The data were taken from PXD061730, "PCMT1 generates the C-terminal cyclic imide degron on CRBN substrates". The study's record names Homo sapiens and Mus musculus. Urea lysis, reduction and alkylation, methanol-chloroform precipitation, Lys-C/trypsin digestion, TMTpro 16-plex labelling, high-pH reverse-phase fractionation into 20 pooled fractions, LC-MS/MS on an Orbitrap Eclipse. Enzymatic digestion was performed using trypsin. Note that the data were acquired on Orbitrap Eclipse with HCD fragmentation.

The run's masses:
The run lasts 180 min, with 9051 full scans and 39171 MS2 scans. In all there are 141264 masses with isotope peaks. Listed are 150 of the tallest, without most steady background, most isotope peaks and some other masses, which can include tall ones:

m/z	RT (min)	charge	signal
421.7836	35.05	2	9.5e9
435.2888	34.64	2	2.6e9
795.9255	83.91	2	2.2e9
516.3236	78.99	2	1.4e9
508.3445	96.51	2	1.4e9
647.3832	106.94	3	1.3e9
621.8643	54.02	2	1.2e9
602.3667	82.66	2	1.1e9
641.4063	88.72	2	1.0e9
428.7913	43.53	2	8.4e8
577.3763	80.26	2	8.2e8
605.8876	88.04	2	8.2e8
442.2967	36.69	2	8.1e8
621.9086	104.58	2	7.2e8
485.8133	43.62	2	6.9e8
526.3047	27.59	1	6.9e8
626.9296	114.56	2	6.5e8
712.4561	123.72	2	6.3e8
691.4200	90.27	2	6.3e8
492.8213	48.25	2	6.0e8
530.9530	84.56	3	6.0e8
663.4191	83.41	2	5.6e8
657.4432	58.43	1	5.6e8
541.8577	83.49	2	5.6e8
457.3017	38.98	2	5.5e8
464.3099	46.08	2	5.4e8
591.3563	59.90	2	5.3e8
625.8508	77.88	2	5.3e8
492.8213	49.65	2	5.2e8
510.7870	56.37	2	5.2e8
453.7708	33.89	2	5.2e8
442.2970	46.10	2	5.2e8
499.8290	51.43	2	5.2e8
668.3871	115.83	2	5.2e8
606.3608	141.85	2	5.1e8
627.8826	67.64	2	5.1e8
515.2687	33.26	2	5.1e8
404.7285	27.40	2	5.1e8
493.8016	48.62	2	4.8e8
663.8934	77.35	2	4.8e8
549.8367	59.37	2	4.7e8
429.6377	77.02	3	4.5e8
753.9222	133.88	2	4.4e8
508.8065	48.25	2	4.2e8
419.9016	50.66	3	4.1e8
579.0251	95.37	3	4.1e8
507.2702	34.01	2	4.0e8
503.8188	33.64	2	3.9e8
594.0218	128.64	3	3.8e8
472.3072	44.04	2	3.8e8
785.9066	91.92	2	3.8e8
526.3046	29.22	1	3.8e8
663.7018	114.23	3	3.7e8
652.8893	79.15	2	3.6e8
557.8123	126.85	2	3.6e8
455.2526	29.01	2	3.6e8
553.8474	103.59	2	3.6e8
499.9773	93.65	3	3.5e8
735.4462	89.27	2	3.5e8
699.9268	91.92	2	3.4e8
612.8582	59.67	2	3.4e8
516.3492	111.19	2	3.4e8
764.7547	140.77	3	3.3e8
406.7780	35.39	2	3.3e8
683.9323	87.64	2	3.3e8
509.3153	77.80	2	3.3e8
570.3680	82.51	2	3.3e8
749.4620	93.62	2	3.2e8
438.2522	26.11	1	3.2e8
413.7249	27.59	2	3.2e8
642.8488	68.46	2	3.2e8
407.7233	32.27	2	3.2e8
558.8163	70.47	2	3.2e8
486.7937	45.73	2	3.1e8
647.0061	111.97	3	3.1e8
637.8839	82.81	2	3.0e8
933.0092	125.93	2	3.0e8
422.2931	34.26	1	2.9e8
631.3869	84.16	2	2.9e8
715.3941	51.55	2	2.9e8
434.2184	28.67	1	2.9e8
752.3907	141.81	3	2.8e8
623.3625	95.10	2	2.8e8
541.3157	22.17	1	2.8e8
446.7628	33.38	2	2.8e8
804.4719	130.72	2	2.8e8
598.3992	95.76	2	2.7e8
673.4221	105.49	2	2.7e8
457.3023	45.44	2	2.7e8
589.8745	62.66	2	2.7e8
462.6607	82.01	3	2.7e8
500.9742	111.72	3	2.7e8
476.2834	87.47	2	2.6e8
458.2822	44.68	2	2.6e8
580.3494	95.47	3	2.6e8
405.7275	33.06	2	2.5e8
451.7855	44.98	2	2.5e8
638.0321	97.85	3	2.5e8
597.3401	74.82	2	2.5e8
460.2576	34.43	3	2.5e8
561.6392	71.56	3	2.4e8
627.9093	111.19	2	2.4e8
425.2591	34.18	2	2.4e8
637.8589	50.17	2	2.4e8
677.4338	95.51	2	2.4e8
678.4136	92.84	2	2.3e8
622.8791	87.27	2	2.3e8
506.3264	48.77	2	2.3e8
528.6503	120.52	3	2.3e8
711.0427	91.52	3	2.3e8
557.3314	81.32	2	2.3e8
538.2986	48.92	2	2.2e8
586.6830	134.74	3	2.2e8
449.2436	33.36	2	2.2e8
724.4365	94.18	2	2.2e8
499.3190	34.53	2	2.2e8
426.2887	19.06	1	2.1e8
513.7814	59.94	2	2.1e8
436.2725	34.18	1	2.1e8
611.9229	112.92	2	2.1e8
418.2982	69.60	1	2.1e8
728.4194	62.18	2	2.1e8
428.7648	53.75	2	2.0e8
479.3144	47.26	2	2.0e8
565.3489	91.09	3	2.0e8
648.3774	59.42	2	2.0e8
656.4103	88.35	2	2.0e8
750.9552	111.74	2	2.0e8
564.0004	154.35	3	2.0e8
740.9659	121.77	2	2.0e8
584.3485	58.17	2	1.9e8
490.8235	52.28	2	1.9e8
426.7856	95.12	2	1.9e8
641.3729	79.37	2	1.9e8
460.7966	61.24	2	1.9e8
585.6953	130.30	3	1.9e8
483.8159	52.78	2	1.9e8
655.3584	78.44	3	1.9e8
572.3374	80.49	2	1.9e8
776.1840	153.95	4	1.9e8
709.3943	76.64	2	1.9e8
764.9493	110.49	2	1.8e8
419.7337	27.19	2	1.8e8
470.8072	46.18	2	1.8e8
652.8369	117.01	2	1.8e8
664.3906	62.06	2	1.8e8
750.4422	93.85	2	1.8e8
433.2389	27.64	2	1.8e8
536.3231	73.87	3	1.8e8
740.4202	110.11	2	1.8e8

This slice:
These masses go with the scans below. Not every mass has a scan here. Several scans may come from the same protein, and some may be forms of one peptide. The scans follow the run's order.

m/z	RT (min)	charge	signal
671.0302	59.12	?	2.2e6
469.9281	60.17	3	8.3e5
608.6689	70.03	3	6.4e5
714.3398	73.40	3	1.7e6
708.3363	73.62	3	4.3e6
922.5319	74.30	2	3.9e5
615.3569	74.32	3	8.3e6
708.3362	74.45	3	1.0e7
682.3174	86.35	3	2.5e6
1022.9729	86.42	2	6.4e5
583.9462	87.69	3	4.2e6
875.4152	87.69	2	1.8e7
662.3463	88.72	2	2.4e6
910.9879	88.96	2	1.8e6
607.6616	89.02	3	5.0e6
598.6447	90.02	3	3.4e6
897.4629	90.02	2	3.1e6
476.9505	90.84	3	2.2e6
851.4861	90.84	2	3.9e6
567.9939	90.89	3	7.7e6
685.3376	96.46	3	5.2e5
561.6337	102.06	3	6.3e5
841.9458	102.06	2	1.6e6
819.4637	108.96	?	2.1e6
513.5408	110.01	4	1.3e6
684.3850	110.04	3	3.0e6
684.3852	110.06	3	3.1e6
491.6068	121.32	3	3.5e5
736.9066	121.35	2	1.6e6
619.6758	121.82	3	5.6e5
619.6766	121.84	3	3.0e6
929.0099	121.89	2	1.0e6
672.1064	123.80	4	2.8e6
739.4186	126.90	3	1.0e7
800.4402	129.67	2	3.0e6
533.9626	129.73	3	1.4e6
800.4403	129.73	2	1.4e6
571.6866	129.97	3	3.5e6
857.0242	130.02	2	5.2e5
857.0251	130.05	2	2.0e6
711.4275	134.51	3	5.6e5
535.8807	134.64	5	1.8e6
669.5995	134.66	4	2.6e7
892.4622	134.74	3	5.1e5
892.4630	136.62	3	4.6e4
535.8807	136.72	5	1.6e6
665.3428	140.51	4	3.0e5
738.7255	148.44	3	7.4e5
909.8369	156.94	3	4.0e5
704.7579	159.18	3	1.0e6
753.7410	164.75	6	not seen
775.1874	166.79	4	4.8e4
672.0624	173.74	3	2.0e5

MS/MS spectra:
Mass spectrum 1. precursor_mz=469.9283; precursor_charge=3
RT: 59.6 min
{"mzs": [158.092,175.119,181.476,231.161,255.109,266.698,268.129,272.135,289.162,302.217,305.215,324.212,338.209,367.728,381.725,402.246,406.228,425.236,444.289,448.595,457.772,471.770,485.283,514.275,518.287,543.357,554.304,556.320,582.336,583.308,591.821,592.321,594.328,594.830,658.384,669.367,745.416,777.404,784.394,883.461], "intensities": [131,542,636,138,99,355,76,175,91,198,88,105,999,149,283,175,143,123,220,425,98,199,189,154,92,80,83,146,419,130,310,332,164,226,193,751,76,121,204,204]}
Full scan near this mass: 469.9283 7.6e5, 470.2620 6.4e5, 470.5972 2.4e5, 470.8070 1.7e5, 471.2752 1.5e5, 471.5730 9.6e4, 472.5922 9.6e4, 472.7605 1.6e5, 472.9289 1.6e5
Best candidate: [+304.2071]-RVDSPM[+15.9949]LNR
Match probability: 99%
Could also be: none found
Peak identities: 158.092 -> y1-NH3; 175.119 -> y1; 231.161 -> b1++; 272.135 -> y2-NH3; 289.162 -> y2; 305.215 -> cleaved tag; 338.209 -> b3++; 381.725 -> b4++; 402.246 -> y3; 448.595 -> p-CH4SO+++; 485.283 -> y4-CH4SO; 543.357 -> b2-NH3; 582.336 -> y5-CH4SO; 658.384 -> b3-NH3; 669.367 -> y6-CH4SO; 745.416 -> b4-NH3; 784.394 -> y7-CH4SO; 883.461 -> y8-CH4SO

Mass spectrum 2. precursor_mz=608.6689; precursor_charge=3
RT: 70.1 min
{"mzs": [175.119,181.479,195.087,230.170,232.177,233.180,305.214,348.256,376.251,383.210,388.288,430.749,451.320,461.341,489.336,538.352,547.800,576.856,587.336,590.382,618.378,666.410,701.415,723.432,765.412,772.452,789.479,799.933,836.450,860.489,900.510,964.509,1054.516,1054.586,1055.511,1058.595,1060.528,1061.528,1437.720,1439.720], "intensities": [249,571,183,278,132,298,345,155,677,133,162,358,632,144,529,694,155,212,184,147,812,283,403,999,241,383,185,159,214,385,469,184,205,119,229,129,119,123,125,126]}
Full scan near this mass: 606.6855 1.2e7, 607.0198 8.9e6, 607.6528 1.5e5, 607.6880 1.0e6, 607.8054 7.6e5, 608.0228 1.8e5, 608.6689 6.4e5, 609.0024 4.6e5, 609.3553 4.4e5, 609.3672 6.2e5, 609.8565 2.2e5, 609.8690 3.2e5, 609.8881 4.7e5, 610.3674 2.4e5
Best candidate: [+304.2071]-AIEM[+15.9949]AQHGQSK[+304.2071]
Match probability: 99%
Could also be: none found
Peak identities: 195.087 -> int(HG); 305.214 -> cleaved tag; 348.256 -> a1; 376.251 -> b1; 430.749 -> y5++; 451.320 -> y1; 461.341 -> a2; 489.336 -> b2; 538.352 -> y2; 587.336 -> p-CH4SO+++; 590.382 -> a3; 618.378 -> b3; 666.410 -> y3; 701.415 -> b4-CH4SO; 723.432 -> y4; 765.412 -> b4; 772.452 -> b5-CH4SO; 836.450 -> b5; 860.489 -> y5; 900.510 -> b6-CH4SO; 964.509 -> b6

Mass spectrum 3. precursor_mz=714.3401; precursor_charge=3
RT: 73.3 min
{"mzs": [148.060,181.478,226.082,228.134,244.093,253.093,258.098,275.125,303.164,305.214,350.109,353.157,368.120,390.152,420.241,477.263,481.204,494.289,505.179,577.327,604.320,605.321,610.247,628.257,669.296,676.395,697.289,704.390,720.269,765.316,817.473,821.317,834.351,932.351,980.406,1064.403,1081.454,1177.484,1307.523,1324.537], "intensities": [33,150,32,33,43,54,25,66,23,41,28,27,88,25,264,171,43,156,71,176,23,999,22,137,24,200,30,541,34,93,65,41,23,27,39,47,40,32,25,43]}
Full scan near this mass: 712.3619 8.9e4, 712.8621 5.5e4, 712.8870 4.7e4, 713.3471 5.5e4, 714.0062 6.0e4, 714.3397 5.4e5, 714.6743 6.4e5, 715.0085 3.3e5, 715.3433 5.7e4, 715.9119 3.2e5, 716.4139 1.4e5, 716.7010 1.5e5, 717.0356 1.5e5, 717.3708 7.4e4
Best candidate: [+304.2071]-DGQVINETSQHHDDLE
Match probability: 99%
Could also be: none found
Peak identities: 148.060 -> y1; 226.082 -> int(NE-H2O); 228.134 -> int(QV); 244.093 -> int(NE); 253.093 -> int(HD); 275.125 -> int(HH); 305.214 -> cleaved tag; 353.157 -> int(SQH); 368.120 -> int(HDD); 390.152 -> int(HHD); 420.241 -> b1; 477.263 -> b2; 481.204 -> int(HDDL); 505.179 -> int(HHDD); 577.327 -> a3; 605.321 -> b3; 610.247 -> y5-H2O; 628.257 -> y5; 676.395 -> a4; 704.390 -> b4; 765.316 -> y6; 817.473 -> b5; 980.406 -> y8; 1081.454 -> y9; 1307.523 -> y11-NH3; 1324.537 -> y11

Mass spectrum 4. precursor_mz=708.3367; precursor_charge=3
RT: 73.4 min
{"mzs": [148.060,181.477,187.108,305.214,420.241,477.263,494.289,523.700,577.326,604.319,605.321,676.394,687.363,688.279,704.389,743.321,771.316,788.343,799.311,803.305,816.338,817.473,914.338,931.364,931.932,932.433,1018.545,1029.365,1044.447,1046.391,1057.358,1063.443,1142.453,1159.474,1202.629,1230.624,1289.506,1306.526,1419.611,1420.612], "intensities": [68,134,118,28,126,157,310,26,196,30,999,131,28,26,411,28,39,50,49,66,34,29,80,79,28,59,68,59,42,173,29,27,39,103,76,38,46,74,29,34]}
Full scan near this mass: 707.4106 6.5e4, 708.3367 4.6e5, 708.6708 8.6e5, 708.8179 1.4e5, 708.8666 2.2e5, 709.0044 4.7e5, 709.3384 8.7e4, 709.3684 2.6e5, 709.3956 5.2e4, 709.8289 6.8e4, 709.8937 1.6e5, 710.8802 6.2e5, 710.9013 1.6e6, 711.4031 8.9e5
Best candidate: [+304.2071]-DGQVINETS[-18.0106]QHHDDLE
Match probability: 30%
Could also be: [+304.2071]-DGQVINET[-18.0106]SQHHDDLE - 30%; [+304.2071]-DGQVINETSQHHD[-18.0106]DLE - 15%; [+304.2071]-DGQVINETSQHHDD[-18.0106]LE - 15%
Localization is not certain.
Peak identities (first sequence): 148.060 -> y1; 305.214 -> cleaved tag; 420.241 -> b1; 477.263 -> b2; 577.326 -> a3; 605.321 -> b3; 676.394 -> a4; 687.363 -> b4-NH3; 704.389 -> b4; 817.473 -> b5; 931.932 -> b14++; 932.433 -> b14++ isotope; 1063.443 -> y9; 1202.629 -> a9; 1230.624 -> b9; 1289.506 -> y11-NH3; 1306.526 -> y11; 1419.611 -> y12; 1420.612 -> y12 isotope

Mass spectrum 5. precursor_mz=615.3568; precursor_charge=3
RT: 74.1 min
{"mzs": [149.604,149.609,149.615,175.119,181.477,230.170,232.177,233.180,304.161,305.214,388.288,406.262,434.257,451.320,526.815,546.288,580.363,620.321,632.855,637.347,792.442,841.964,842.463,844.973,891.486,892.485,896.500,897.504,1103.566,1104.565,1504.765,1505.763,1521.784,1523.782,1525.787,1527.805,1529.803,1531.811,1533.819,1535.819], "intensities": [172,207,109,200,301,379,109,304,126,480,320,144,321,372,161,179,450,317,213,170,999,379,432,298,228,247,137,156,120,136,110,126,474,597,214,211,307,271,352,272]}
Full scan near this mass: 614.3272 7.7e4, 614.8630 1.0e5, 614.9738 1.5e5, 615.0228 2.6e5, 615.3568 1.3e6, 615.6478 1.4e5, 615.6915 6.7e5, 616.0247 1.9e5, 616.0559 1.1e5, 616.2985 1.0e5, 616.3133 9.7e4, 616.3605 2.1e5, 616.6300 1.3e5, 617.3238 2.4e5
Best candidate: [+304.2071]-EGEK[+304.2071]PDEK[+304.2071]
Match probability: 99%
Could also be: none found
Peak identities: 305.214 -> cleaved tag; 406.262 -> a1; 434.257 -> b1; 451.320 -> y1; 526.815 -> b4++; 580.363 -> y2; 620.321 -> b3; 632.855 -> b6++; 792.442 -> y4

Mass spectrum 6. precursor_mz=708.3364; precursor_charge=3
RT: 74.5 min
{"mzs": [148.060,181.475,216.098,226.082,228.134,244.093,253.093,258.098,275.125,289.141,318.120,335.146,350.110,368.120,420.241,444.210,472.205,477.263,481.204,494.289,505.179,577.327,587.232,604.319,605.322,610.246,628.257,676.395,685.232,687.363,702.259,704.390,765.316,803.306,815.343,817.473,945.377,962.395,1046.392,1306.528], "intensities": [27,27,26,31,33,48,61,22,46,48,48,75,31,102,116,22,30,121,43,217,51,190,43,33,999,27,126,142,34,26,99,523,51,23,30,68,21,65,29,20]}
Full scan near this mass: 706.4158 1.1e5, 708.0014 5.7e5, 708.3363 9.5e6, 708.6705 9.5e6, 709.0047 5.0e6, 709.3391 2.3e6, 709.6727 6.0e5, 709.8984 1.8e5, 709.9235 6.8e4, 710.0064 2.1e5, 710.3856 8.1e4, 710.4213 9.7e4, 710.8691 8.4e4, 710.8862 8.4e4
Best candidate: unassigned

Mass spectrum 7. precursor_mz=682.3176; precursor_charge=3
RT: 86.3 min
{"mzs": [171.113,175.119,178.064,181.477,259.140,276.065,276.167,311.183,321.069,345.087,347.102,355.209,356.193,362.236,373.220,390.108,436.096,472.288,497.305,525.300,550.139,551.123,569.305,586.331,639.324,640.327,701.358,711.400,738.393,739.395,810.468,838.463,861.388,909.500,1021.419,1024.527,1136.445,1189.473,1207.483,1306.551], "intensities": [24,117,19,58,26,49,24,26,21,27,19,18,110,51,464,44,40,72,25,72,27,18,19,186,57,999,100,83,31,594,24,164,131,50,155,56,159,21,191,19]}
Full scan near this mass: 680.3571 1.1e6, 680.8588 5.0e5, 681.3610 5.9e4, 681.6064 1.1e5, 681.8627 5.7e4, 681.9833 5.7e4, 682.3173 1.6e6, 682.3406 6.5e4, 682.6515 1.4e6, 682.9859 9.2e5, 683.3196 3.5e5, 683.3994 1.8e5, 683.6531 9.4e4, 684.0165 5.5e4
Best candidate: [+304.2071]-GYDVVADC[+57.0215]C[+57.0215]DNVPTR
Match probability: 99%
Could also be: none found
Peak identities: 171.113 -> int(VA); 175.119 -> y1; 259.140 -> y2-NH3; 276.065 -> int(DC[+57.0215]); 276.167 -> y2; 321.069 -> int(C[+57.0215]C[+57.0215]); 347.102 -> int(ADC[+57.0215]); 355.209 -> y3-H2O; 356.193 -> y3-NH3; 362.236 -> b1; 373.220 -> y3; 390.108 -> int(C[+57.0215]DN); 436.096 -> int(DC[+57.0215]C[+57.0215]); 472.288 -> y4; 497.305 -> a2; 525.300 -> b2; 550.139 -> int(C[+57.0215]C[+57.0215]DN); 551.123 -> int(DC[+57.0215]C[+57.0215]D); 569.305 -> y5-NH3; 586.331 -> y5; 640.327 -> b3; 701.358 -> y6; 711.400 -> a4; 739.395 -> b4; 810.468 -> a5; 838.463 -> b5; 861.388 -> y7; 909.500 -> b6; 1021.419 -> y8; 1024.527 -> b7; 1136.445 -> y9; 1189.473 -> y10-H2O; 1207.483 -> y10; 1306.551 -> y11

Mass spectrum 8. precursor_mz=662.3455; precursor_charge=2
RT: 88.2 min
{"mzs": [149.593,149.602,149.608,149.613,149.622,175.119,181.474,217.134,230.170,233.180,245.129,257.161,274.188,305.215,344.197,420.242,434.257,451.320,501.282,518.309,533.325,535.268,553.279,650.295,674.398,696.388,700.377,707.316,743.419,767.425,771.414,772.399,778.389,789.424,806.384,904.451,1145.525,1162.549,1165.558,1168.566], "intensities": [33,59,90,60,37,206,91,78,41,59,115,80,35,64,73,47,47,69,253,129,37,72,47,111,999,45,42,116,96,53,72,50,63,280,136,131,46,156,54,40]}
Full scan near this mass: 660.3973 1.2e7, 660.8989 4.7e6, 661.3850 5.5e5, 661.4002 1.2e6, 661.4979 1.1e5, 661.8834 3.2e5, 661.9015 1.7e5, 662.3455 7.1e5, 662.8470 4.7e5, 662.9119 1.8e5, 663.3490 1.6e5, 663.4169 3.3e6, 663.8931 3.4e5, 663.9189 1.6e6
Best candidate: [+304.2071]-DDN[+0.9840]GVPFVR
Match probability: 99%
Could also be: none found
Peak identities: 175.119 -> y1; 217.134 -> int(PF-CO); 245.129 -> int(PF); 257.161 -> y2-NH3; 274.188 -> y2; 305.215 -> cleaved tag; 344.197 -> int(VPF); 420.242 -> b1; 501.282 -> y4-NH3; 518.309 -> y4; 535.268 -> b2; 650.295 -> b3; 674.398 -> y6; 707.316 -> b4; 772.399 -> y7-NH3; 778.389 -> a5; 789.424 -> y7; 806.384 -> b5; 904.451 -> y8

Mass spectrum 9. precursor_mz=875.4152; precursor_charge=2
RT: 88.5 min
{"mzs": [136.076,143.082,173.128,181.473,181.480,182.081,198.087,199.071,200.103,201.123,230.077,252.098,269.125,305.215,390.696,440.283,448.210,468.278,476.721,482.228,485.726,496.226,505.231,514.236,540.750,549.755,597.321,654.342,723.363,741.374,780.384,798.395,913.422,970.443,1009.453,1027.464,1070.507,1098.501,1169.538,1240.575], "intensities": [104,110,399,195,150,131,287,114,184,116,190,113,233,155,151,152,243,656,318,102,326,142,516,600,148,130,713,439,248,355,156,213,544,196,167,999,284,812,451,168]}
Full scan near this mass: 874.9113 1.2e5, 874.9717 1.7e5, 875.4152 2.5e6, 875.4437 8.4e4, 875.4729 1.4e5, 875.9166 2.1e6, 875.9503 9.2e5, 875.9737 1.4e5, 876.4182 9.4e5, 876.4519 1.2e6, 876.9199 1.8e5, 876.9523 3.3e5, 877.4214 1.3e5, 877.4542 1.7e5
Best candidate: [+304.2071]-YEGSGDGGAAAQSLY
Match probability: 99%
Could also be: none found
Peak identities: 136.076 -> imm(Y); 143.082 -> int(AA); 173.128 -> int(SL-CO); 182.081 -> y1; 200.103 -> int(AQ); 201.123 -> int(SL); 230.077 -> int(GDG); 305.215 -> cleaved tag; 440.283 -> a1; 468.278 -> b1; 597.321 -> b2; 654.342 -> b3; 723.363 -> y7; 741.374 -> b4; 780.384 -> y8; 798.395 -> b5; 913.422 -> b6; 970.443 -> b7; 1009.453 -> y11; 1027.464 -> b8; 1070.507 -> a9; 1098.501 -> b9; 1169.538 -> b10; 1240.575 -> b11

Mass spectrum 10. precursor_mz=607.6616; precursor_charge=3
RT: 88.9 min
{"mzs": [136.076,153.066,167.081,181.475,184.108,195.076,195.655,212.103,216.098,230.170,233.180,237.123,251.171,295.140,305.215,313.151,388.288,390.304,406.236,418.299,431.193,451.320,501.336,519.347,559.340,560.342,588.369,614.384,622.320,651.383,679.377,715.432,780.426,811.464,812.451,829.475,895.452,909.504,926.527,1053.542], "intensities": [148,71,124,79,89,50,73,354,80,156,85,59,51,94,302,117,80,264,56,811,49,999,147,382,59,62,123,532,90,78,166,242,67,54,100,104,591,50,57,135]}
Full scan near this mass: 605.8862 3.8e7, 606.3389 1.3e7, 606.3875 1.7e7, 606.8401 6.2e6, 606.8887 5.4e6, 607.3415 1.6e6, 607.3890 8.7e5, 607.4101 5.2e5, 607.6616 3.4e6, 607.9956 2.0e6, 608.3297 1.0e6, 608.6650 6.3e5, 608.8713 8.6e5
Best candidate: [+304.2071]-ITC[+57.0215]TDPNTYK[+304.2071]
Match probability: 99%
Could also be: none found
Peak identities: 136.076 -> imm(Y); 184.108 -> int(PN-CO); 212.103 -> int(PN); 216.098 -> int(NT); 295.140 -> int(PNT-H2O); 305.215 -> cleaved tag; 313.151 -> int(PNT); 390.304 -> a1; 406.236 -> y4-H2O++; 418.299 -> b1; 451.320 -> y1; 501.336 -> b2-H2O; 519.347 -> b2; 614.384 -> y2; 651.383 -> a3; 679.377 -> b3; 715.432 -> y3; 780.426 -> b4; 811.464 -> y4-H2O; 812.451 -> y4-NH3; 829.475 -> y4; 895.452 -> b5; 909.504 -> y5-NH3; 926.527 -> y5

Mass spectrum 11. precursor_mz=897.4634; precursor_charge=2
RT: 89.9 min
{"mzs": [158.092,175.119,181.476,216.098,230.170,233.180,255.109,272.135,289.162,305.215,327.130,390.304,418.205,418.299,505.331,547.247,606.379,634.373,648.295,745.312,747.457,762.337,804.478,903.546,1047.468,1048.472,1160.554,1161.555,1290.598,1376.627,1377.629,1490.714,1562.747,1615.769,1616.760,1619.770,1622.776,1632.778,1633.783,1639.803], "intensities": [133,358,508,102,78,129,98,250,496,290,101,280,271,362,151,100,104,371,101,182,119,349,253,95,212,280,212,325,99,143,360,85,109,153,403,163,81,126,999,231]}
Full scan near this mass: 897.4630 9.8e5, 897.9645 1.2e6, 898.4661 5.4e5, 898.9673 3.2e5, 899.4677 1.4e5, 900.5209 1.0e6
Best candidate: [+304.2071]-LSQ[+0.9840]IGVENTEENR
Match probability: 99%
Could also be: none found
Peak identities: 158.092 -> y1-NH3; 175.119 -> y1; 216.098 -> int(NT); 272.135 -> y2-NH3; 289.162 -> y2; 305.215 -> cleaved tag; 390.304 -> a1; 418.205 -> y3; 418.299 -> b1; 505.331 -> b2; 547.247 -> y4; 606.379 -> a3; 634.373 -> b3; 648.295 -> y5; 745.312 -> y6-NH3; 747.457 -> b4; 762.337 -> y6; 804.478 -> b5; 903.546 -> b6; 1047.468 -> y9; 1160.554 -> y10; 1376.627 -> y12

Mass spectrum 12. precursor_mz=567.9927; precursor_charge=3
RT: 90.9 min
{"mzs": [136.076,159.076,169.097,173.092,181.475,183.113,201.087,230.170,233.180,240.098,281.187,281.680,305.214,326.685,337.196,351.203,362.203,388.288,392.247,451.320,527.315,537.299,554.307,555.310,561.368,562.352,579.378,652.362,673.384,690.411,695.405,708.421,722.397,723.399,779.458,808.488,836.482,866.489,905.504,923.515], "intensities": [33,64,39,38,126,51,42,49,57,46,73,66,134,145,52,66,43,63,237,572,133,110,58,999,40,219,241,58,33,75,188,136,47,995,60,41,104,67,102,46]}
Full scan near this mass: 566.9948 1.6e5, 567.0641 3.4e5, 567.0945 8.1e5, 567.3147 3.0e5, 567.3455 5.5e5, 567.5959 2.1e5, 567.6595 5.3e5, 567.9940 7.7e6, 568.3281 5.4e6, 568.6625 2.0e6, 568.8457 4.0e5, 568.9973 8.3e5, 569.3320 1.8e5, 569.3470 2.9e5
Best candidate: [+304.2071]-SYPALSAEQK[+304.2071]
Match probability: 99%
Could also be: none found
Peak identities: 136.076 -> imm(Y); 159.076 -> int(SA); 169.097 -> int(PA); 173.092 -> int(AE-CO); 201.087 -> int(AE); 281.680 -> y2-NH3++; 305.214 -> cleaved tag; 392.247 -> b1; 451.320 -> y1; 527.315 -> a2; 537.299 -> b2-H2O; 555.310 -> b2; 561.368 -> y2-H2O; 562.352 -> y2-NH3; 579.378 -> y2; 652.362 -> b3; 690.411 -> y3-H2O; 695.405 -> a4; 708.421 -> y3; 723.399 -> b4; 779.458 -> y4; 808.488 -> a5; 836.482 -> b5; 866.489 -> y5; 905.504 -> b6-H2O; 923.515 -> b6

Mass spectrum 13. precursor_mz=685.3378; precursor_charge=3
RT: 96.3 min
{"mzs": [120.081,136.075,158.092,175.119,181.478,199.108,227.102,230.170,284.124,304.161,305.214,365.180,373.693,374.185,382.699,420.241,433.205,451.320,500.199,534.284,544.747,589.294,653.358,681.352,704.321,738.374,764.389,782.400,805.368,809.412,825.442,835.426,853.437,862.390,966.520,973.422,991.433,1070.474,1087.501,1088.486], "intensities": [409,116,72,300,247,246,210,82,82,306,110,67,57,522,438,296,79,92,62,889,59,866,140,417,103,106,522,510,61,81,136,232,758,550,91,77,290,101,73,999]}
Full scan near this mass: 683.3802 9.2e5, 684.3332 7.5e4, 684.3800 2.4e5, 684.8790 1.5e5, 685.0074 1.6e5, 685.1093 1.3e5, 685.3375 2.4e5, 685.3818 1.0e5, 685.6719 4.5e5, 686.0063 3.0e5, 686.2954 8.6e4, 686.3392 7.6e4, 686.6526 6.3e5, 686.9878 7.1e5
Best candidate: unknown

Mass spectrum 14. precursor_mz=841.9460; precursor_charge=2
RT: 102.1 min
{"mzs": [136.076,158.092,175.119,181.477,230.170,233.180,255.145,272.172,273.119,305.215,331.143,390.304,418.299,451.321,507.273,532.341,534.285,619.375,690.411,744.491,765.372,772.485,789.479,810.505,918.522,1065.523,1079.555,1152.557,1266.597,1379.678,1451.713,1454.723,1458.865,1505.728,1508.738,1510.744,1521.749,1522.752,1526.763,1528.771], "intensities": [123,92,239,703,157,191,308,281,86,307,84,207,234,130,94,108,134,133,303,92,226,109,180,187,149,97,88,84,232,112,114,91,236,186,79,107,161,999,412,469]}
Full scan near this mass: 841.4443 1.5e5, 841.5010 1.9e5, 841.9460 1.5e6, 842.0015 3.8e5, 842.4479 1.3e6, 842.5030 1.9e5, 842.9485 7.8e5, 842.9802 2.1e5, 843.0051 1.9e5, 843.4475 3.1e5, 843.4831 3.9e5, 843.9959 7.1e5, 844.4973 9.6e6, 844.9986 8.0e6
Best candidate: [+304.2071]-LNSAVEC[+57.0215]VAYPR
Match probability: 99%
Could also be: none found
Peak identities: 136.076 -> imm(Y); 158.092 -> y1-NH3; 175.119 -> y1; 255.145 -> y2-NH3; 272.172 -> y2; 273.119 -> int(NSA); 305.215 -> cleaved tag; 331.143 -> int(C[+57.0215]VA); 390.304 -> a1; 418.299 -> b1; 532.341 -> b2; 619.375 -> b3; 690.411 -> b4; 765.372 -> y6; 789.479 -> b5; 918.522 -> b6

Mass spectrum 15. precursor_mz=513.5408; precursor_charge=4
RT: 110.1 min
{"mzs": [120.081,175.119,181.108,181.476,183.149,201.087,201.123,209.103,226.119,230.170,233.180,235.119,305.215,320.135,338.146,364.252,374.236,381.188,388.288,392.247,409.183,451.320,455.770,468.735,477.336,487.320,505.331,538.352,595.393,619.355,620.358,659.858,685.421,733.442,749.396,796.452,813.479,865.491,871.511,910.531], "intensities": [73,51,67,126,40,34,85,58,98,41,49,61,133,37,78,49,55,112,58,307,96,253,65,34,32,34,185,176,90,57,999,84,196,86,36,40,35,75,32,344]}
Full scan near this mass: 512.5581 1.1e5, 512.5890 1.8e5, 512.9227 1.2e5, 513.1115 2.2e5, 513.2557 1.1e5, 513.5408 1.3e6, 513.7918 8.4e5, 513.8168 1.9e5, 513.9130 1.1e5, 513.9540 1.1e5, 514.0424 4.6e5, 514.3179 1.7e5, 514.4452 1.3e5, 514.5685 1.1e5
Best candidate: [+304.2071]-SLDIAEAHPQFSK[+304.2071]
Match probability: 99%
Could also be: none found
Peak identities: 120.081 -> imm(F); 181.108 -> int(AH-CO); 201.087 -> int(AE); 209.103 -> int(AH); 226.119 -> int(PQ); 235.119 -> int(HP); 305.215 -> cleaved tag; 320.135 -> int(EAH-H2O); 338.146 -> int(EAH); 364.252 -> a1; 392.247 -> b1; 409.183 -> int(AEAH); 451.320 -> y1; 455.770 -> y5++; 477.336 -> a2; 487.320 -> b2-H2O; 505.331 -> b2; 538.352 -> y2; 620.358 -> b3; 659.858 -> y9++; 685.421 -> y3; 733.442 -> b4; 796.452 -> y4-NH3; 813.479 -> y4; 910.531 -> y5

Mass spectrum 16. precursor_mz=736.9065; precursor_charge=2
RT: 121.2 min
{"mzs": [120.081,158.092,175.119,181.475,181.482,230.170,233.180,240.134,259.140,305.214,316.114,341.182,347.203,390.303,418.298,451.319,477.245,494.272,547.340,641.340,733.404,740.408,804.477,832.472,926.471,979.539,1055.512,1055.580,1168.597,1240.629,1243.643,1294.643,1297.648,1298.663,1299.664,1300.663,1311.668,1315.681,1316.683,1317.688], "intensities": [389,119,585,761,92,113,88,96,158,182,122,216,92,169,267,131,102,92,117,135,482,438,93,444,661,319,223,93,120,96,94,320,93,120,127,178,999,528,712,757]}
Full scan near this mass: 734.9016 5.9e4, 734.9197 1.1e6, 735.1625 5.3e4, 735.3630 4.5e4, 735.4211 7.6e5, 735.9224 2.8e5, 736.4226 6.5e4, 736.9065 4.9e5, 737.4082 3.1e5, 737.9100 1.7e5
Best candidate: [+304.2071]-LEGEVFFATR
Match probability: 99%
Could also be: none found
Peak identities: 120.081 -> imm(F); 158.092 -> y1-NH3; 175.119 -> y1; 259.140 -> y2-NH3; 305.214 -> cleaved tag; 316.114 -> int(EGE); 347.203 -> y3; 390.303 -> a1; 418.298 -> b1; 477.245 -> y4-NH3; 494.272 -> y4; 547.340 -> b2; 641.340 -> y5; 733.404 -> b4; 740.408 -> y6; 804.477 -> a5; 832.472 -> b5; 926.471 -> y8; 979.539 -> b6; 1055.512 -> y9

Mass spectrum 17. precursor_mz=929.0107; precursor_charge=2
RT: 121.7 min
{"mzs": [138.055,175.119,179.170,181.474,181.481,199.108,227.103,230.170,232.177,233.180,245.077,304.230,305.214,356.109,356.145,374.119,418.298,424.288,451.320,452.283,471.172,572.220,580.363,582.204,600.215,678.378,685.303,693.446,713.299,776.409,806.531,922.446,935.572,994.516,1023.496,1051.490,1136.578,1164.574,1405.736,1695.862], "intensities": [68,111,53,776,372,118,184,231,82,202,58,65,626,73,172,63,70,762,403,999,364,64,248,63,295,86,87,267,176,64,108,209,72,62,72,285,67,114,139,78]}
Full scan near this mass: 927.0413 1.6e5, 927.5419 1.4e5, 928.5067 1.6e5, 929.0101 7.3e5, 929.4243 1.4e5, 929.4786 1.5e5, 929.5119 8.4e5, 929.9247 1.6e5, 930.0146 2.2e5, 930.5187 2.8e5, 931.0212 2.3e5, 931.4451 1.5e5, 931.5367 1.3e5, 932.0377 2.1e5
Best candidate: [+304.2071]-FPEEDEILEK[+304.2071]
Match probability: 99%
Could also be: none found
Peak identities: 199.108 -> int(PE-CO); 227.103 -> int(PE); 245.077 -> int(ED); 305.214 -> cleaved tag; 356.109 -> int(EED-H2O); 356.145 -> int(PEE); 374.119 -> int(EED); 424.288 -> a1; 451.320 -> y1; 452.283 -> b1; 471.172 -> int(PEED); 580.363 -> y2; 600.215 -> int(PEEDE); 678.378 -> b3; 693.446 -> y3; 713.299 -> int(PEEDEI); 806.531 -> y4; 922.446 -> b5; 935.572 -> y5; 1023.496 -> a6; 1051.490 -> b6; 1136.578 -> a7; 1164.574 -> b7; 1405.736 -> y9

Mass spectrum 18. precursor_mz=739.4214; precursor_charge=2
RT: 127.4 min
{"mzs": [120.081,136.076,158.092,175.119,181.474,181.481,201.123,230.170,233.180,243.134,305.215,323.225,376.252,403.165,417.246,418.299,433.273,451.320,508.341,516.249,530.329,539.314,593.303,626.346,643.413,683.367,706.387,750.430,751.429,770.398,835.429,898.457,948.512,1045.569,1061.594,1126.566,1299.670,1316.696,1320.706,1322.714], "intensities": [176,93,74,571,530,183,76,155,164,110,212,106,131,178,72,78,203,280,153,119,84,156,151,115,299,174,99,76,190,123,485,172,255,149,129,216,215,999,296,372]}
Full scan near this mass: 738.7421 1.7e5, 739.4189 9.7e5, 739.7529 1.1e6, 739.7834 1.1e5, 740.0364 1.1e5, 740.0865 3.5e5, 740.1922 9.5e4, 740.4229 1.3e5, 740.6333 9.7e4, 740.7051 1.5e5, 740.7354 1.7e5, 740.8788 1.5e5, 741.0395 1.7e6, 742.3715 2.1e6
Best candidate: [+304.2071]-QC[+57.0215]LELLLER
Match probability: 99%
Could also be: none found
Peak identities: 158.092 -> y1-NH3; 175.119 -> y1; 305.215 -> cleaved tag; 403.165 -> int(C[+57.0215]LE); 417.246 -> y3; 433.273 -> b1; 516.249 -> int(C[+57.0215]LEL); 530.329 -> y4; 593.303 -> b2; 643.413 -> y5; 706.387 -> b3; 835.429 -> b4; 948.512 -> b5; 1045.569 -> y8; 1061.594 -> b6

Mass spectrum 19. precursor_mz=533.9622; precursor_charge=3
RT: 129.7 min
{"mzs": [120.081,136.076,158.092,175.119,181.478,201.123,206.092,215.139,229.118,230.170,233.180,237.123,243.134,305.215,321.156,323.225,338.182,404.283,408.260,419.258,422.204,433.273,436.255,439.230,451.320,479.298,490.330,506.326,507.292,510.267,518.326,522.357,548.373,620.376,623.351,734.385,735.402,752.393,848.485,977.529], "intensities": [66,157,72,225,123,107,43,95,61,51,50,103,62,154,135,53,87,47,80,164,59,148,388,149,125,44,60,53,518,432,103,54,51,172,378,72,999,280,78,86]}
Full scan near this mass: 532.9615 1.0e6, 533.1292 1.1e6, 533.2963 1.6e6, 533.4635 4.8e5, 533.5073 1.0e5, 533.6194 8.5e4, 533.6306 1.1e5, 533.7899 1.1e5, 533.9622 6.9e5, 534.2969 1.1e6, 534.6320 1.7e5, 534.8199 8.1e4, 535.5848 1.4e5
Best candidate: [+304.2071]-MALDIEIATYR
Match probability: 99%
Could also be: none found
Peak identities: 136.076 -> imm(Y); 158.092 -> y1-NH3; 175.119 -> y1; 201.123 -> int(LD-CO); 215.139 -> int(IE-CO); 229.118 -> int(LD); 243.134 -> int(IE); 305.215 -> cleaved tag; 321.156 -> y2-NH3; 338.182 -> y2; 408.260 -> a1; 422.204 -> y3-NH3; 436.255 -> b1; 439.230 -> y3; 479.298 -> a2; 507.292 -> b2; 510.267 -> y4; 620.376 -> b3; 623.351 -> y5; 734.385 -> y6-H2O; 735.402 -> b4; 752.393 -> y6; 848.485 -> b5; 977.529 -> b6

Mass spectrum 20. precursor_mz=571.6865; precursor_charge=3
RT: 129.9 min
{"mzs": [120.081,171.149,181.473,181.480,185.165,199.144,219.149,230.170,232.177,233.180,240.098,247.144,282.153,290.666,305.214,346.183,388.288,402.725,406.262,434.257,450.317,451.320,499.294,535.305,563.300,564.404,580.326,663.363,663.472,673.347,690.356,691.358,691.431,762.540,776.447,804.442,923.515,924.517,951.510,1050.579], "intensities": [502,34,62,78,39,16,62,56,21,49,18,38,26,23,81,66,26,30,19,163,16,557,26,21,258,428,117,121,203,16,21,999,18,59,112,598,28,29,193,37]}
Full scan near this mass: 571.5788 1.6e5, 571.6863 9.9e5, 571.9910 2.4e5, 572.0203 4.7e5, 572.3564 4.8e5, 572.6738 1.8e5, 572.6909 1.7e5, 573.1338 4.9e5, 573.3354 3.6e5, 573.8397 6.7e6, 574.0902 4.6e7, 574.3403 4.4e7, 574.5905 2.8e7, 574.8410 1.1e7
Best candidate: [+304.2071]-EEQIFVVIK[+304.2071]
Match probability: 99%
Could also be: none found
Peak identities: 120.081 -> imm(F); 171.149 -> int(VV-CO); 199.144 -> int(VV); 219.149 -> int(FV-CO); 247.144 -> int(FV); 305.214 -> cleaved tag; 406.262 -> a1; 434.257 -> b1; 451.320 -> y1; 535.305 -> a2; 563.300 -> b2; 564.404 -> y2; 663.363 -> a3; 663.472 -> y3; 673.347 -> b3-H2O; 691.358 -> b3; 762.540 -> y4; 776.447 -> a4; 804.442 -> b4; 923.515 -> a5; 924.517 -> a5 isotope; 951.510 -> b5; 1050.579 -> b6

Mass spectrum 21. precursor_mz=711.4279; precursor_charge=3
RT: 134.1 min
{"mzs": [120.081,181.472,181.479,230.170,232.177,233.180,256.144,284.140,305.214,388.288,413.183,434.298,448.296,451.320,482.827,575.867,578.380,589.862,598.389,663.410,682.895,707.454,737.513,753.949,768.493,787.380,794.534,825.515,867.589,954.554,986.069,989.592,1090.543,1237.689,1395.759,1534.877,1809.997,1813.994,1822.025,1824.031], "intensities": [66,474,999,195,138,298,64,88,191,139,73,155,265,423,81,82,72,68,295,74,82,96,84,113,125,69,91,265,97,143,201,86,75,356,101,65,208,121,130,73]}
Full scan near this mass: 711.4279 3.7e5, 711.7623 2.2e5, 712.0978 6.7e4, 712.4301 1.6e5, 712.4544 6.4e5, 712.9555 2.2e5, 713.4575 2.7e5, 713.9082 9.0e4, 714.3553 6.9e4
Best candidate: [+304.2071]-K[+304.2071]GTPWEGGLFK[+304.2071]
Match probability: 99%
Could also be: none found
Peak identities: 120.081 -> imm(F); 305.214 -> cleaved tag; 413.183 -> int(PWE); 448.296 -> b3++; 451.320 -> y1; 589.862 -> b5++; 598.389 -> y2; 682.895 -> b7++; 737.513 -> b1; 768.493 -> y4; 794.534 -> b2; 825.515 -> y5; 867.589 -> a3; 954.554 -> y6; 1237.689 -> y8; 1395.759 -> y10; 1534.877 -> b9

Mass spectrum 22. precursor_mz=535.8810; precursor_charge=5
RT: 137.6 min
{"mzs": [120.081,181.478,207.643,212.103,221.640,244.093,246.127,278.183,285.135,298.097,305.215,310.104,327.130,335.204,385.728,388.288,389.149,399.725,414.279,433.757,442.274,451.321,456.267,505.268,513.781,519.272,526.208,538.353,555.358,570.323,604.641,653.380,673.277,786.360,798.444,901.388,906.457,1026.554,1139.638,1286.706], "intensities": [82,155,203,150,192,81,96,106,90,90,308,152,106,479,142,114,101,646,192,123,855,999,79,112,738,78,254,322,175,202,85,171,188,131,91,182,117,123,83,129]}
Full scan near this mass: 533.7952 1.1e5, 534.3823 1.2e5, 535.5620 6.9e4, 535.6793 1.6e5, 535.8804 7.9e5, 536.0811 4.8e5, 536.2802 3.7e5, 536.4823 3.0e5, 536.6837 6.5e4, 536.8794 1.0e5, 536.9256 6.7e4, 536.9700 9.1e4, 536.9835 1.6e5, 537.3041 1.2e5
Best candidate: [+304.2071]-HLNEIDLFHC[+57.0215]IDPNDSK[+304.2071]
Match probability: 99%
Could also be: none found
Peak identities: 120.081 -> imm(F); 212.103 -> int(PN); 221.640 -> b1++; 244.093 -> int(NE); 278.183 -> b2++; 285.135 -> int(FH); 298.097 -> int(HC[+57.0215]); 305.215 -> cleaved tag; 327.130 -> int(DPN); 335.204 -> b3++; 389.149 -> int(C[+57.0215]ID); 399.725 -> b4++; 414.279 -> a1; 442.274 -> b1; 451.321 -> y1; 456.267 -> b5++; 505.268 -> b6-NH3++; 513.781 -> b6++; 526.208 -> int(HC[+57.0215]ID); 538.353 -> y2; 555.358 -> b2; 570.323 -> b7++; 604.641 -> b12+++; 653.380 -> y3; 798.444 -> b4; 906.457 -> b12++; 1026.554 -> b6; 1139.638 -> b7; 1286.706 -> b8

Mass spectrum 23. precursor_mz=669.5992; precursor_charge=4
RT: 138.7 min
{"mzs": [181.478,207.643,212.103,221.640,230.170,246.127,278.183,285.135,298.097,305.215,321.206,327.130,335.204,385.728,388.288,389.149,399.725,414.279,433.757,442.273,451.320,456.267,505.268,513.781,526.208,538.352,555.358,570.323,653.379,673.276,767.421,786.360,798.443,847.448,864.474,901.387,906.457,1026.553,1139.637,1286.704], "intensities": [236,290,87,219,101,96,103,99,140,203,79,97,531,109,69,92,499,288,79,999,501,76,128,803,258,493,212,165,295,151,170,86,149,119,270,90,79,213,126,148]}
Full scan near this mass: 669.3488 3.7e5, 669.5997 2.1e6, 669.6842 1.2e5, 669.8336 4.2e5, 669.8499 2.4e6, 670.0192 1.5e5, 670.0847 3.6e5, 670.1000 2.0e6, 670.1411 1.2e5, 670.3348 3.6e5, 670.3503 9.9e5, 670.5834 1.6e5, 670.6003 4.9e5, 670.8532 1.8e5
The same neutral mass as scan 22, at another charge. Shared peaks include scan 22's b6++, b7, b7++, b8, b12++, y1, y2 and y3.
Best candidate: [+304.2071]-HLNEIDLFHC[+57.0215]IDPNDSK[+304.2071]
Match probability: 99%
Could also be: none found
Peak identities: 212.103 -> int(PN); 221.640 -> b1++; 278.183 -> b2++; 285.135 -> int(FH); 298.097 -> int(HC[+57.0215]); 305.215 -> cleaved tag; 327.130 -> int(DPN); 335.204 -> b3++; 389.149 -> int(C[+57.0215]ID); 399.725 -> b4++; 414.279 -> a1; 442.273 -> b1; 451.320 -> y1; 456.267 -> b5++; 505.268 -> b6-NH3++; 513.781 -> b6++; 526.208 -> int(HC[+57.0215]ID); 538.352 -> y2; 555.358 -> b2; 570.323 -> b7++; 653.379 -> y3; 767.421 -> y4; 798.443 -> b4; 847.448 -> y5-NH3; 864.474 -> y5; 906.457 -> b12++; 1026.553 -> b6; 1139.637 -> b7; 1286.704 -> b8

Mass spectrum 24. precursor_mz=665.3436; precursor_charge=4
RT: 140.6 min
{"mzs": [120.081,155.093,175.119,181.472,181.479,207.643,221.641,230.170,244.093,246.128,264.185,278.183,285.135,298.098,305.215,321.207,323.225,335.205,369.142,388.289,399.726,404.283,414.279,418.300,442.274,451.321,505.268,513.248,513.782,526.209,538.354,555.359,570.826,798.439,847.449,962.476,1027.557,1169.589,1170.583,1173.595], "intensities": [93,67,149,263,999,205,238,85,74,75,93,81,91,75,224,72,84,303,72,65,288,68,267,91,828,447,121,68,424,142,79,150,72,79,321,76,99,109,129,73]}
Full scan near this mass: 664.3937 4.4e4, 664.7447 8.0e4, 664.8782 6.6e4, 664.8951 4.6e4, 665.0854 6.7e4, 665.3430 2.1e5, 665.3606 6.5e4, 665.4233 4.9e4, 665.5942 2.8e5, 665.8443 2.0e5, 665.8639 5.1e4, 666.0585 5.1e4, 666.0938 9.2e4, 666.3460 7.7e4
Relative to scan 23, the neutral mass is about 17.02 Da lighter. The peaks in common include that scan's b2, b2++, b3++, b4, b4++, b6++, y1 and y2. Moved by the same mass: that scan's y5 to 847.449.
Best candidate: [+304.2071]-HLNEIDLFHC[+57.0215]IDPN[-17.0265]DSK[+304.2071]
Match probability: 70%
Could also be: none found
Peak identities: 120.081 -> imm(F); 221.641 -> b1++; 244.093 -> int(NE); 278.183 -> b2++; 285.135 -> int(FH); 298.098 -> int(HC[+57.0215]); 305.215 -> cleaved tag; 335.205 -> b3++; 399.726 -> b4++; 414.279 -> a1; 442.274 -> b1; 451.321 -> y1; 505.268 -> b6-NH3++; 513.248 -> int(DLFH); 513.782 -> b6++; 526.209 -> int(HC[+57.0215]ID); 538.354 -> y2; 555.359 -> b2; 798.439 -> b4; 847.449 -> y5; 962.476 -> y6

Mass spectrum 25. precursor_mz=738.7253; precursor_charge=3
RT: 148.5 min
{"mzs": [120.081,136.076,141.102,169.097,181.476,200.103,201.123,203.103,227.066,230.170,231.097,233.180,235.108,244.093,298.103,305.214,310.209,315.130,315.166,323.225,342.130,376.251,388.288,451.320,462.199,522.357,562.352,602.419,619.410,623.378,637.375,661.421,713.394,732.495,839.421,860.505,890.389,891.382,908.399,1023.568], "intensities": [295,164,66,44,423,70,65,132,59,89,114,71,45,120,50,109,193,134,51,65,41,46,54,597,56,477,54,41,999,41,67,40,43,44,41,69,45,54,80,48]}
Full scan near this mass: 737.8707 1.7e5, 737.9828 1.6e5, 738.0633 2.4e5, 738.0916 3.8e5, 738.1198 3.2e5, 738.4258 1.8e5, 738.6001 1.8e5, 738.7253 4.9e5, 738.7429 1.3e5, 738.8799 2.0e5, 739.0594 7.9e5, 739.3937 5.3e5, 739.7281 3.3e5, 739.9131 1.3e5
Best candidate: TETDFSNLFAQDLLPAK[+304.2071]
Match probability: 90%
Could also be: none found
Peak identities: 120.081 -> imm(F); 141.102 -> int(PA-CO); 169.097 -> int(PA); 200.103 -> int(AQ); 203.103 -> a2; 231.097 -> b2; 235.108 -> int(FS); 244.093 -> int(QD); 305.214 -> cleaved tag; 310.209 -> y3++; 315.130 -> int(AQD); 315.166 -> int(SNL); 451.320 -> y1; 462.199 -> int(FAQD); 522.357 -> y2; 619.410 -> y3; 732.495 -> y4; 890.389 -> b8-H2O; 891.382 -> b8-NH3; 908.399 -> b8

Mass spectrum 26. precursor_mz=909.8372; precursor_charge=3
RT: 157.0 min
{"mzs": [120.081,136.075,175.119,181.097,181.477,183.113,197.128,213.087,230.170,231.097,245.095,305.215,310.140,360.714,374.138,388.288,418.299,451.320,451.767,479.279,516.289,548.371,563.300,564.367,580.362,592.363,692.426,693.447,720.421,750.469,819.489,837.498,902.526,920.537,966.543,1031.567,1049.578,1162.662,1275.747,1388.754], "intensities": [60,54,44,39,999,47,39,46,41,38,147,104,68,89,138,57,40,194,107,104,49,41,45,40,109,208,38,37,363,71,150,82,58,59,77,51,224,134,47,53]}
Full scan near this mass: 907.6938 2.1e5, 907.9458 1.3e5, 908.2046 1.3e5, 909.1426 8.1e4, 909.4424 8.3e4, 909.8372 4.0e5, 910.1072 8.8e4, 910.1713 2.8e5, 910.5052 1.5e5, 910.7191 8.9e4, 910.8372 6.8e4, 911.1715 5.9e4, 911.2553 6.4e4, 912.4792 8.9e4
Best candidate: [+304.2071]-SSLQVTELLPM[+15.9949]EIESGLEK[+304.2071]
Match probability: 99%
Could also be: none found
Peak identities: 213.087 -> int(TE-H2O); 231.097 -> int(TE); 245.095 -> int(PM[+15.9949]); 305.215 -> cleaved tag; 374.138 -> int(PM[+15.9949]E); 451.320 -> y1; 479.279 -> b2; 564.367 -> a3; 580.362 -> y2; 592.363 -> b3; 692.426 -> a4; 693.447 -> y3; 720.421 -> b4; 750.469 -> y4; 819.489 -> b5; 837.498 -> y5; 902.526 -> b6-H2O; 920.537 -> b6; 966.543 -> y6; 1031.567 -> b7-H2O; 1049.578 -> b7; 1162.662 -> b8; 1275.747 -> b9; 1388.754 -> y10-CH4SO

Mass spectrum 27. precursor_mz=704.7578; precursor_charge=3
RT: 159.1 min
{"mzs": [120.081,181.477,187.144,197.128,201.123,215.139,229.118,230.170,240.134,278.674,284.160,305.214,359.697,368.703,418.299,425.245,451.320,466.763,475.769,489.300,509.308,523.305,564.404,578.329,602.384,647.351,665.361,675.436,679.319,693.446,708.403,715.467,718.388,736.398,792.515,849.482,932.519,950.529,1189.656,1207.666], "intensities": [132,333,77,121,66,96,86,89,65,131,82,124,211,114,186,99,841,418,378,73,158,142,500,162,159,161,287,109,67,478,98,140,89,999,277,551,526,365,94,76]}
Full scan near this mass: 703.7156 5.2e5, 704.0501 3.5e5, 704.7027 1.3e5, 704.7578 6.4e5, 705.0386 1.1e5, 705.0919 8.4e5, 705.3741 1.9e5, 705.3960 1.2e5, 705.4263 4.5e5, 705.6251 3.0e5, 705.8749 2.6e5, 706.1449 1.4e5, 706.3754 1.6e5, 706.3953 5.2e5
Best candidate: [+304.2071]-LC[+57.0215]SALTLSGLVEIK[+304.2071]
Match probability: 99%
Could also be: none found
Peak identities: 187.144 -> int(LT-CO); 197.128 -> int(LT-H2O); 201.123 -> int(LS); 215.139 -> int(LT); 229.118 -> int(VE); 305.214 -> cleaved tag; 418.299 -> b1; 451.320 -> y1; 564.404 -> y2; 578.329 -> b2; 647.351 -> b3-H2O; 665.361 -> b3; 675.436 -> y3-H2O; 693.446 -> y3; 708.403 -> a4; 718.388 -> b4-H2O; 736.398 -> b4; 792.515 -> y4; 849.482 -> b5; 932.519 -> b6-H2O; 950.529 -> b6; 1189.656 -> b9-H2O; 1207.666 -> b9

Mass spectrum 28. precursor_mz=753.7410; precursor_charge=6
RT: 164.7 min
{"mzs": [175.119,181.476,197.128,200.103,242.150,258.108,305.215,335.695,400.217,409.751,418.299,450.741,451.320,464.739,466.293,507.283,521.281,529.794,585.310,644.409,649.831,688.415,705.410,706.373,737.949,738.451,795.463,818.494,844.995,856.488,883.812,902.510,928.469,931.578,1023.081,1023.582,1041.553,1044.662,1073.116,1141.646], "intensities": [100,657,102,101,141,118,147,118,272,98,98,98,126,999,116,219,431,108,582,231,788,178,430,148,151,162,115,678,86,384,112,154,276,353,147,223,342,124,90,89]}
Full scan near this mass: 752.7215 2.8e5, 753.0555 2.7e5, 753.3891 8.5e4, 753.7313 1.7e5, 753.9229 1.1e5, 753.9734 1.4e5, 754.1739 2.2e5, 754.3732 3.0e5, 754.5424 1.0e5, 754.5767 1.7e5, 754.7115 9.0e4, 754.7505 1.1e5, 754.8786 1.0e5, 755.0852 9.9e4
Best candidate: [+304.2071]-LHDEEIQELQAQIQEQHVQIDVDVSK[+304.2071]PDLTAALR
Match probability: 99%
Could also be: none found
Peak identities: 175.119 -> y1; 200.103 -> int(QA); 242.150 -> int(IQ); 258.108 -> int(QE); 305.215 -> cleaved tag; 335.695 -> b3++; 400.217 -> b4++; 418.299 -> b1; 464.739 -> b5++; 521.281 -> b6++; 585.310 -> b7++; 644.409 -> y6; 649.831 -> b8++; 688.415 -> y10++; 706.373 -> b9++; 737.949 -> y11++; 738.451 -> y11++ isotope; 795.463 -> y12++; 844.995 -> y13++; 856.488 -> y8; 902.510 -> y14++; 928.469 -> b5; 1023.081 -> y16++; 1023.582 -> y16++ isotope; 1041.553 -> b6
Likely interfering peptide: [+304.2071]-TDLALILSAGDN, 2+, precursor 753.92. Ions: 705.410 -> b4; 818.494 -> b5; 931.578 -> b6; 1044.662 -> b7

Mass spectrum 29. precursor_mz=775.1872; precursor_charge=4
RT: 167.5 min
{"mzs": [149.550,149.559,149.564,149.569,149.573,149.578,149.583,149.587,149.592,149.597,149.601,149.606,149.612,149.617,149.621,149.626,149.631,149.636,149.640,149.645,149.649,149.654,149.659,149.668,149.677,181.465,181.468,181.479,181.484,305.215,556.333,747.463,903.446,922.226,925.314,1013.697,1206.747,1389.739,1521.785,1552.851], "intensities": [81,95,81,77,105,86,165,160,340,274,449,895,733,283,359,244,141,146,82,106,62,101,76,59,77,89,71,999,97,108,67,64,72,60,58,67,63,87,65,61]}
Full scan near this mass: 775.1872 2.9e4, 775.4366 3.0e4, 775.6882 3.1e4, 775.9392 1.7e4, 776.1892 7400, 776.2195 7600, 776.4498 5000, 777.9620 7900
Best candidate: not identified

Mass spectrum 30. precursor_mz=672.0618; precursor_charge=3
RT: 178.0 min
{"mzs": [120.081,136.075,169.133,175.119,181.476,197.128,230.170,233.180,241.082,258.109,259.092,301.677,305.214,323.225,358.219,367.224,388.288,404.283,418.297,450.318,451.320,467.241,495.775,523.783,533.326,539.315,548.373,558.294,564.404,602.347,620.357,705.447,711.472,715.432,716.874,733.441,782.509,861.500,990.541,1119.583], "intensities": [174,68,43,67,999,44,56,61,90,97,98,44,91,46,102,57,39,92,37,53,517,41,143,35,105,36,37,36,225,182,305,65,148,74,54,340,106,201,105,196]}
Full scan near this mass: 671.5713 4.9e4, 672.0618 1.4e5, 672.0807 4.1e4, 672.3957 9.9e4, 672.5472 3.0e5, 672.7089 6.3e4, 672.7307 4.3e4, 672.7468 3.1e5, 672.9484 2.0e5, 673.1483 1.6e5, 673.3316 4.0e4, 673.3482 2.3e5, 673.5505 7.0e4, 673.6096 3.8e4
Best candidate: [+304.2071]-VESLQEEIAFLK[+304.2071]
Match probability: 99%
Could also be: none found
Peak identities: 120.081 -> imm(F); 241.082 -> int(EE-H2O); 258.109 -> int(QE); 259.092 -> int(EE); 305.214 -> cleaved tag; 404.283 -> b1; 451.320 -> y1; 533.326 -> b2; 564.404 -> y2; 602.347 -> b3-H2O; 620.357 -> b3; 705.447 -> a4; 711.472 -> y3; 715.432 -> b4-H2O; 733.441 -> b4; 782.509 -> y4; 861.500 -> b5; 990.541 -> b6; 1119.583 -> b7

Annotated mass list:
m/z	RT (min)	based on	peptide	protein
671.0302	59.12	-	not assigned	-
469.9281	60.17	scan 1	[+304.2071]-RVDSPM[+15.9949]LNR	Brsk2
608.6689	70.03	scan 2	[+304.2071]-AIEM[+15.9949]AQHGQSK[+304.2071]	Brsk2
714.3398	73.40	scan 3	[+304.2071]-DGQVINETSQHHDDLE	Vim
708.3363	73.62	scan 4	[+304.2071]-DGQVINETS[-18.0106]QHHDDLE (site uncertain)	Vim
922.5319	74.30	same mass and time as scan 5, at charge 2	[+304.2071]-EGEK[+304.2071]PDEK[+304.2071]	Hyou1
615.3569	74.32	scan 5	[+304.2071]-EGEK[+304.2071]PDEK[+304.2071]	Hyou1
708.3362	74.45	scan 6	not assigned	-
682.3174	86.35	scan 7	[+304.2071]-GYDVVADC[+57.0215]C[+57.0215]DNVPTR	Mocs3
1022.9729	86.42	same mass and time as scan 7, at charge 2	[+304.2071]-GYDVVADC[+57.0215]C[+57.0215]DNVPTR	Mocs3
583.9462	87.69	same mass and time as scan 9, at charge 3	[+304.2071]-YEGSGDGGAAAQSLY	Aldoc
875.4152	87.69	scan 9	[+304.2071]-YEGSGDGGAAAQSLY	Aldoc
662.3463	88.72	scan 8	[+304.2071]-DDN[+0.9840]GVPFVR	Aldoc
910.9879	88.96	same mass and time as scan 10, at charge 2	[+304.2071]-ITC[+57.0215]TDPNTYK[+304.2071]	Acan
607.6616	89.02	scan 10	[+304.2071]-ITC[+57.0215]TDPNTYK[+304.2071]	Acan
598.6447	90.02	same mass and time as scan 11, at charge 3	[+304.2071]-LSQ[+0.9840]IGVENTEENR	Aldoc
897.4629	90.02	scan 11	[+304.2071]-LSQ[+0.9840]IGVENTEENR	Aldoc
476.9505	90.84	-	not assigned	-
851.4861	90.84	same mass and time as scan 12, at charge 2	[+304.2071]-SYPALSAEQK[+304.2071]	Aldoc
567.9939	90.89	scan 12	[+304.2071]-SYPALSAEQK[+304.2071]	Aldoc
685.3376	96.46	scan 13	not assigned	-
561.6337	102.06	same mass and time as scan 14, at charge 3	[+304.2071]-LNSAVEC[+57.0215]VAYPR	Mocs3
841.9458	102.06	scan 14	[+304.2071]-LNSAVEC[+57.0215]VAYPR	Mocs3
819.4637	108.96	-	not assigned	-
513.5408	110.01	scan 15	[+304.2071]-SLDIAEAHPQFSK[+304.2071]	Brsk2
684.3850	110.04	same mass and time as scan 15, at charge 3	[+304.2071]-SLDIAEAHPQFSK[+304.2071]	Brsk2
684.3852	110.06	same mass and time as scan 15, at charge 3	[+304.2071]-SLDIAEAHPQFSK[+304.2071]	Brsk2
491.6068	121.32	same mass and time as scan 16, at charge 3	[+304.2071]-LEGEVFFATR	Acan
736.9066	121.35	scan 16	[+304.2071]-LEGEVFFATR	Acan
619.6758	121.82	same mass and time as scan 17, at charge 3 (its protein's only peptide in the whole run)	[+304.2071]-FPEEDEILEK[+304.2071]	Eif2s2 (rests on one peptide)
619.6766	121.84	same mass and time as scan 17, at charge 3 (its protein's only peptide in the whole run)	[+304.2071]-FPEEDEILEK[+304.2071]	Eif2s2 (rests on one peptide)
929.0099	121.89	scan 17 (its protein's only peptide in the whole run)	[+304.2071]-FPEEDEILEK[+304.2071]	Eif2s2 (rests on one peptide)
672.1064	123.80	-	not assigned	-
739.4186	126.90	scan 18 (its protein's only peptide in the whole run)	[+304.2071]-QC[+57.0215]LELLLER	Ankrd44 (rests on one peptide)
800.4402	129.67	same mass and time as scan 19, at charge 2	[+304.2071]-MALDIEIATYR	Vim (or a close relative)
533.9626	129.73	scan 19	[+304.2071]-MALDIEIATYR	Vim (or a close relative)
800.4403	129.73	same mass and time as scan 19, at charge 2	[+304.2071]-MALDIEIATYR	Vim (or a close relative)
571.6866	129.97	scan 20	[+304.2071]-EEQIFVVIK[+304.2071]	Brsk2
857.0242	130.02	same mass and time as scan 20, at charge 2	[+304.2071]-EEQIFVVIK[+304.2071]	Brsk2
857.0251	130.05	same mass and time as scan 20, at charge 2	[+304.2071]-EEQIFVVIK[+304.2071]	Brsk2
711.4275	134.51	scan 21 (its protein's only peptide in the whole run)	[+304.2071]-K[+304.2071]GTPWEGGLFK[+304.2071]	Ube2i (rests on one peptide)
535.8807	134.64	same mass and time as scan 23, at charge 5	[+304.2071]-HLNEIDLFHC[+57.0215]IDPNDSK[+304.2071]	Ptges3
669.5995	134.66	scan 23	[+304.2071]-HLNEIDLFHC[+57.0215]IDPNDSK[+304.2071]	Ptges3
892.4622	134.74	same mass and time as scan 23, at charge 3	[+304.2071]-HLNEIDLFHC[+57.0215]IDPNDSK[+304.2071]	Ptges3
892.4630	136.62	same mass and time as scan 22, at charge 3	[+304.2071]-HLNEIDLFHC[+57.0215]IDPNDSK[+304.2071]	Ptges3
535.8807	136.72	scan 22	[+304.2071]-HLNEIDLFHC[+57.0215]IDPNDSK[+304.2071]	Ptges3
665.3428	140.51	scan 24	[+304.2071]-HLNEIDLFHC[+57.0215]IDPN[-17.0265]DSK[+304.2071] (uncertain)	Ptges3, if the peptide is right
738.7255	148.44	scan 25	TETDFSNLFAQDLLPAK[+304.2071]	Gad1
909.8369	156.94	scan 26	[+304.2071]-SSLQVTELLPM[+15.9949]EIESGLEK[+304.2071]	Timmdc1
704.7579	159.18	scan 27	[+304.2071]-LC[+57.0215]SALTLSGLVEIK[+304.2071]	Ciapin1
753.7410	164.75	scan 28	[+304.2071]-LHDEEIQELQAQIQEQHVQIDVDVSK[+304.2071]PDLTAALR	Vim
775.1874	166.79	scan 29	not assigned	-
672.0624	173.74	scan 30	[+304.2071]-VESLQEEIAFLK[+304.2071]	Vim

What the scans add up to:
- Scans 1, 2, 15 and 20: 4 peptides of BR serine/threonine kinase 2 (Brsk2, G3UWV4). These scans cover residues 365-373, 401-411, 417-429 and 554-562 of its 697 residues.
- Scans 3, 4, 19, 28 and 30: 4 peptides of Vimentin (Vim, P20152). These scans cover residues 224-235, 237-270, 391-401 and 451-466 of its 466 residues. 1 of the peptides could also come from a close relative.
- Scans 7 and 14: 2 peptides of Adenylyltransferase and sulfurtransferase MOCS3 (Mocs3, A2BDX3). These scans cover residues 148-159 and 172-186 of its 460 residues.
- Scans 8, 9, 11 and 12: 4 peptides of Fructose-bisphosphate aldolase C (Aldoc, P05063). These scans cover residues 4-13, 44-56, 88-96 and 343-357 of its 363 residues.
- Scans 10 and 16: 2 peptides of Aggrecan core protein (Acan, Q61282). These scans cover residues 585-594 and 2103-2112 of its 2132 residues.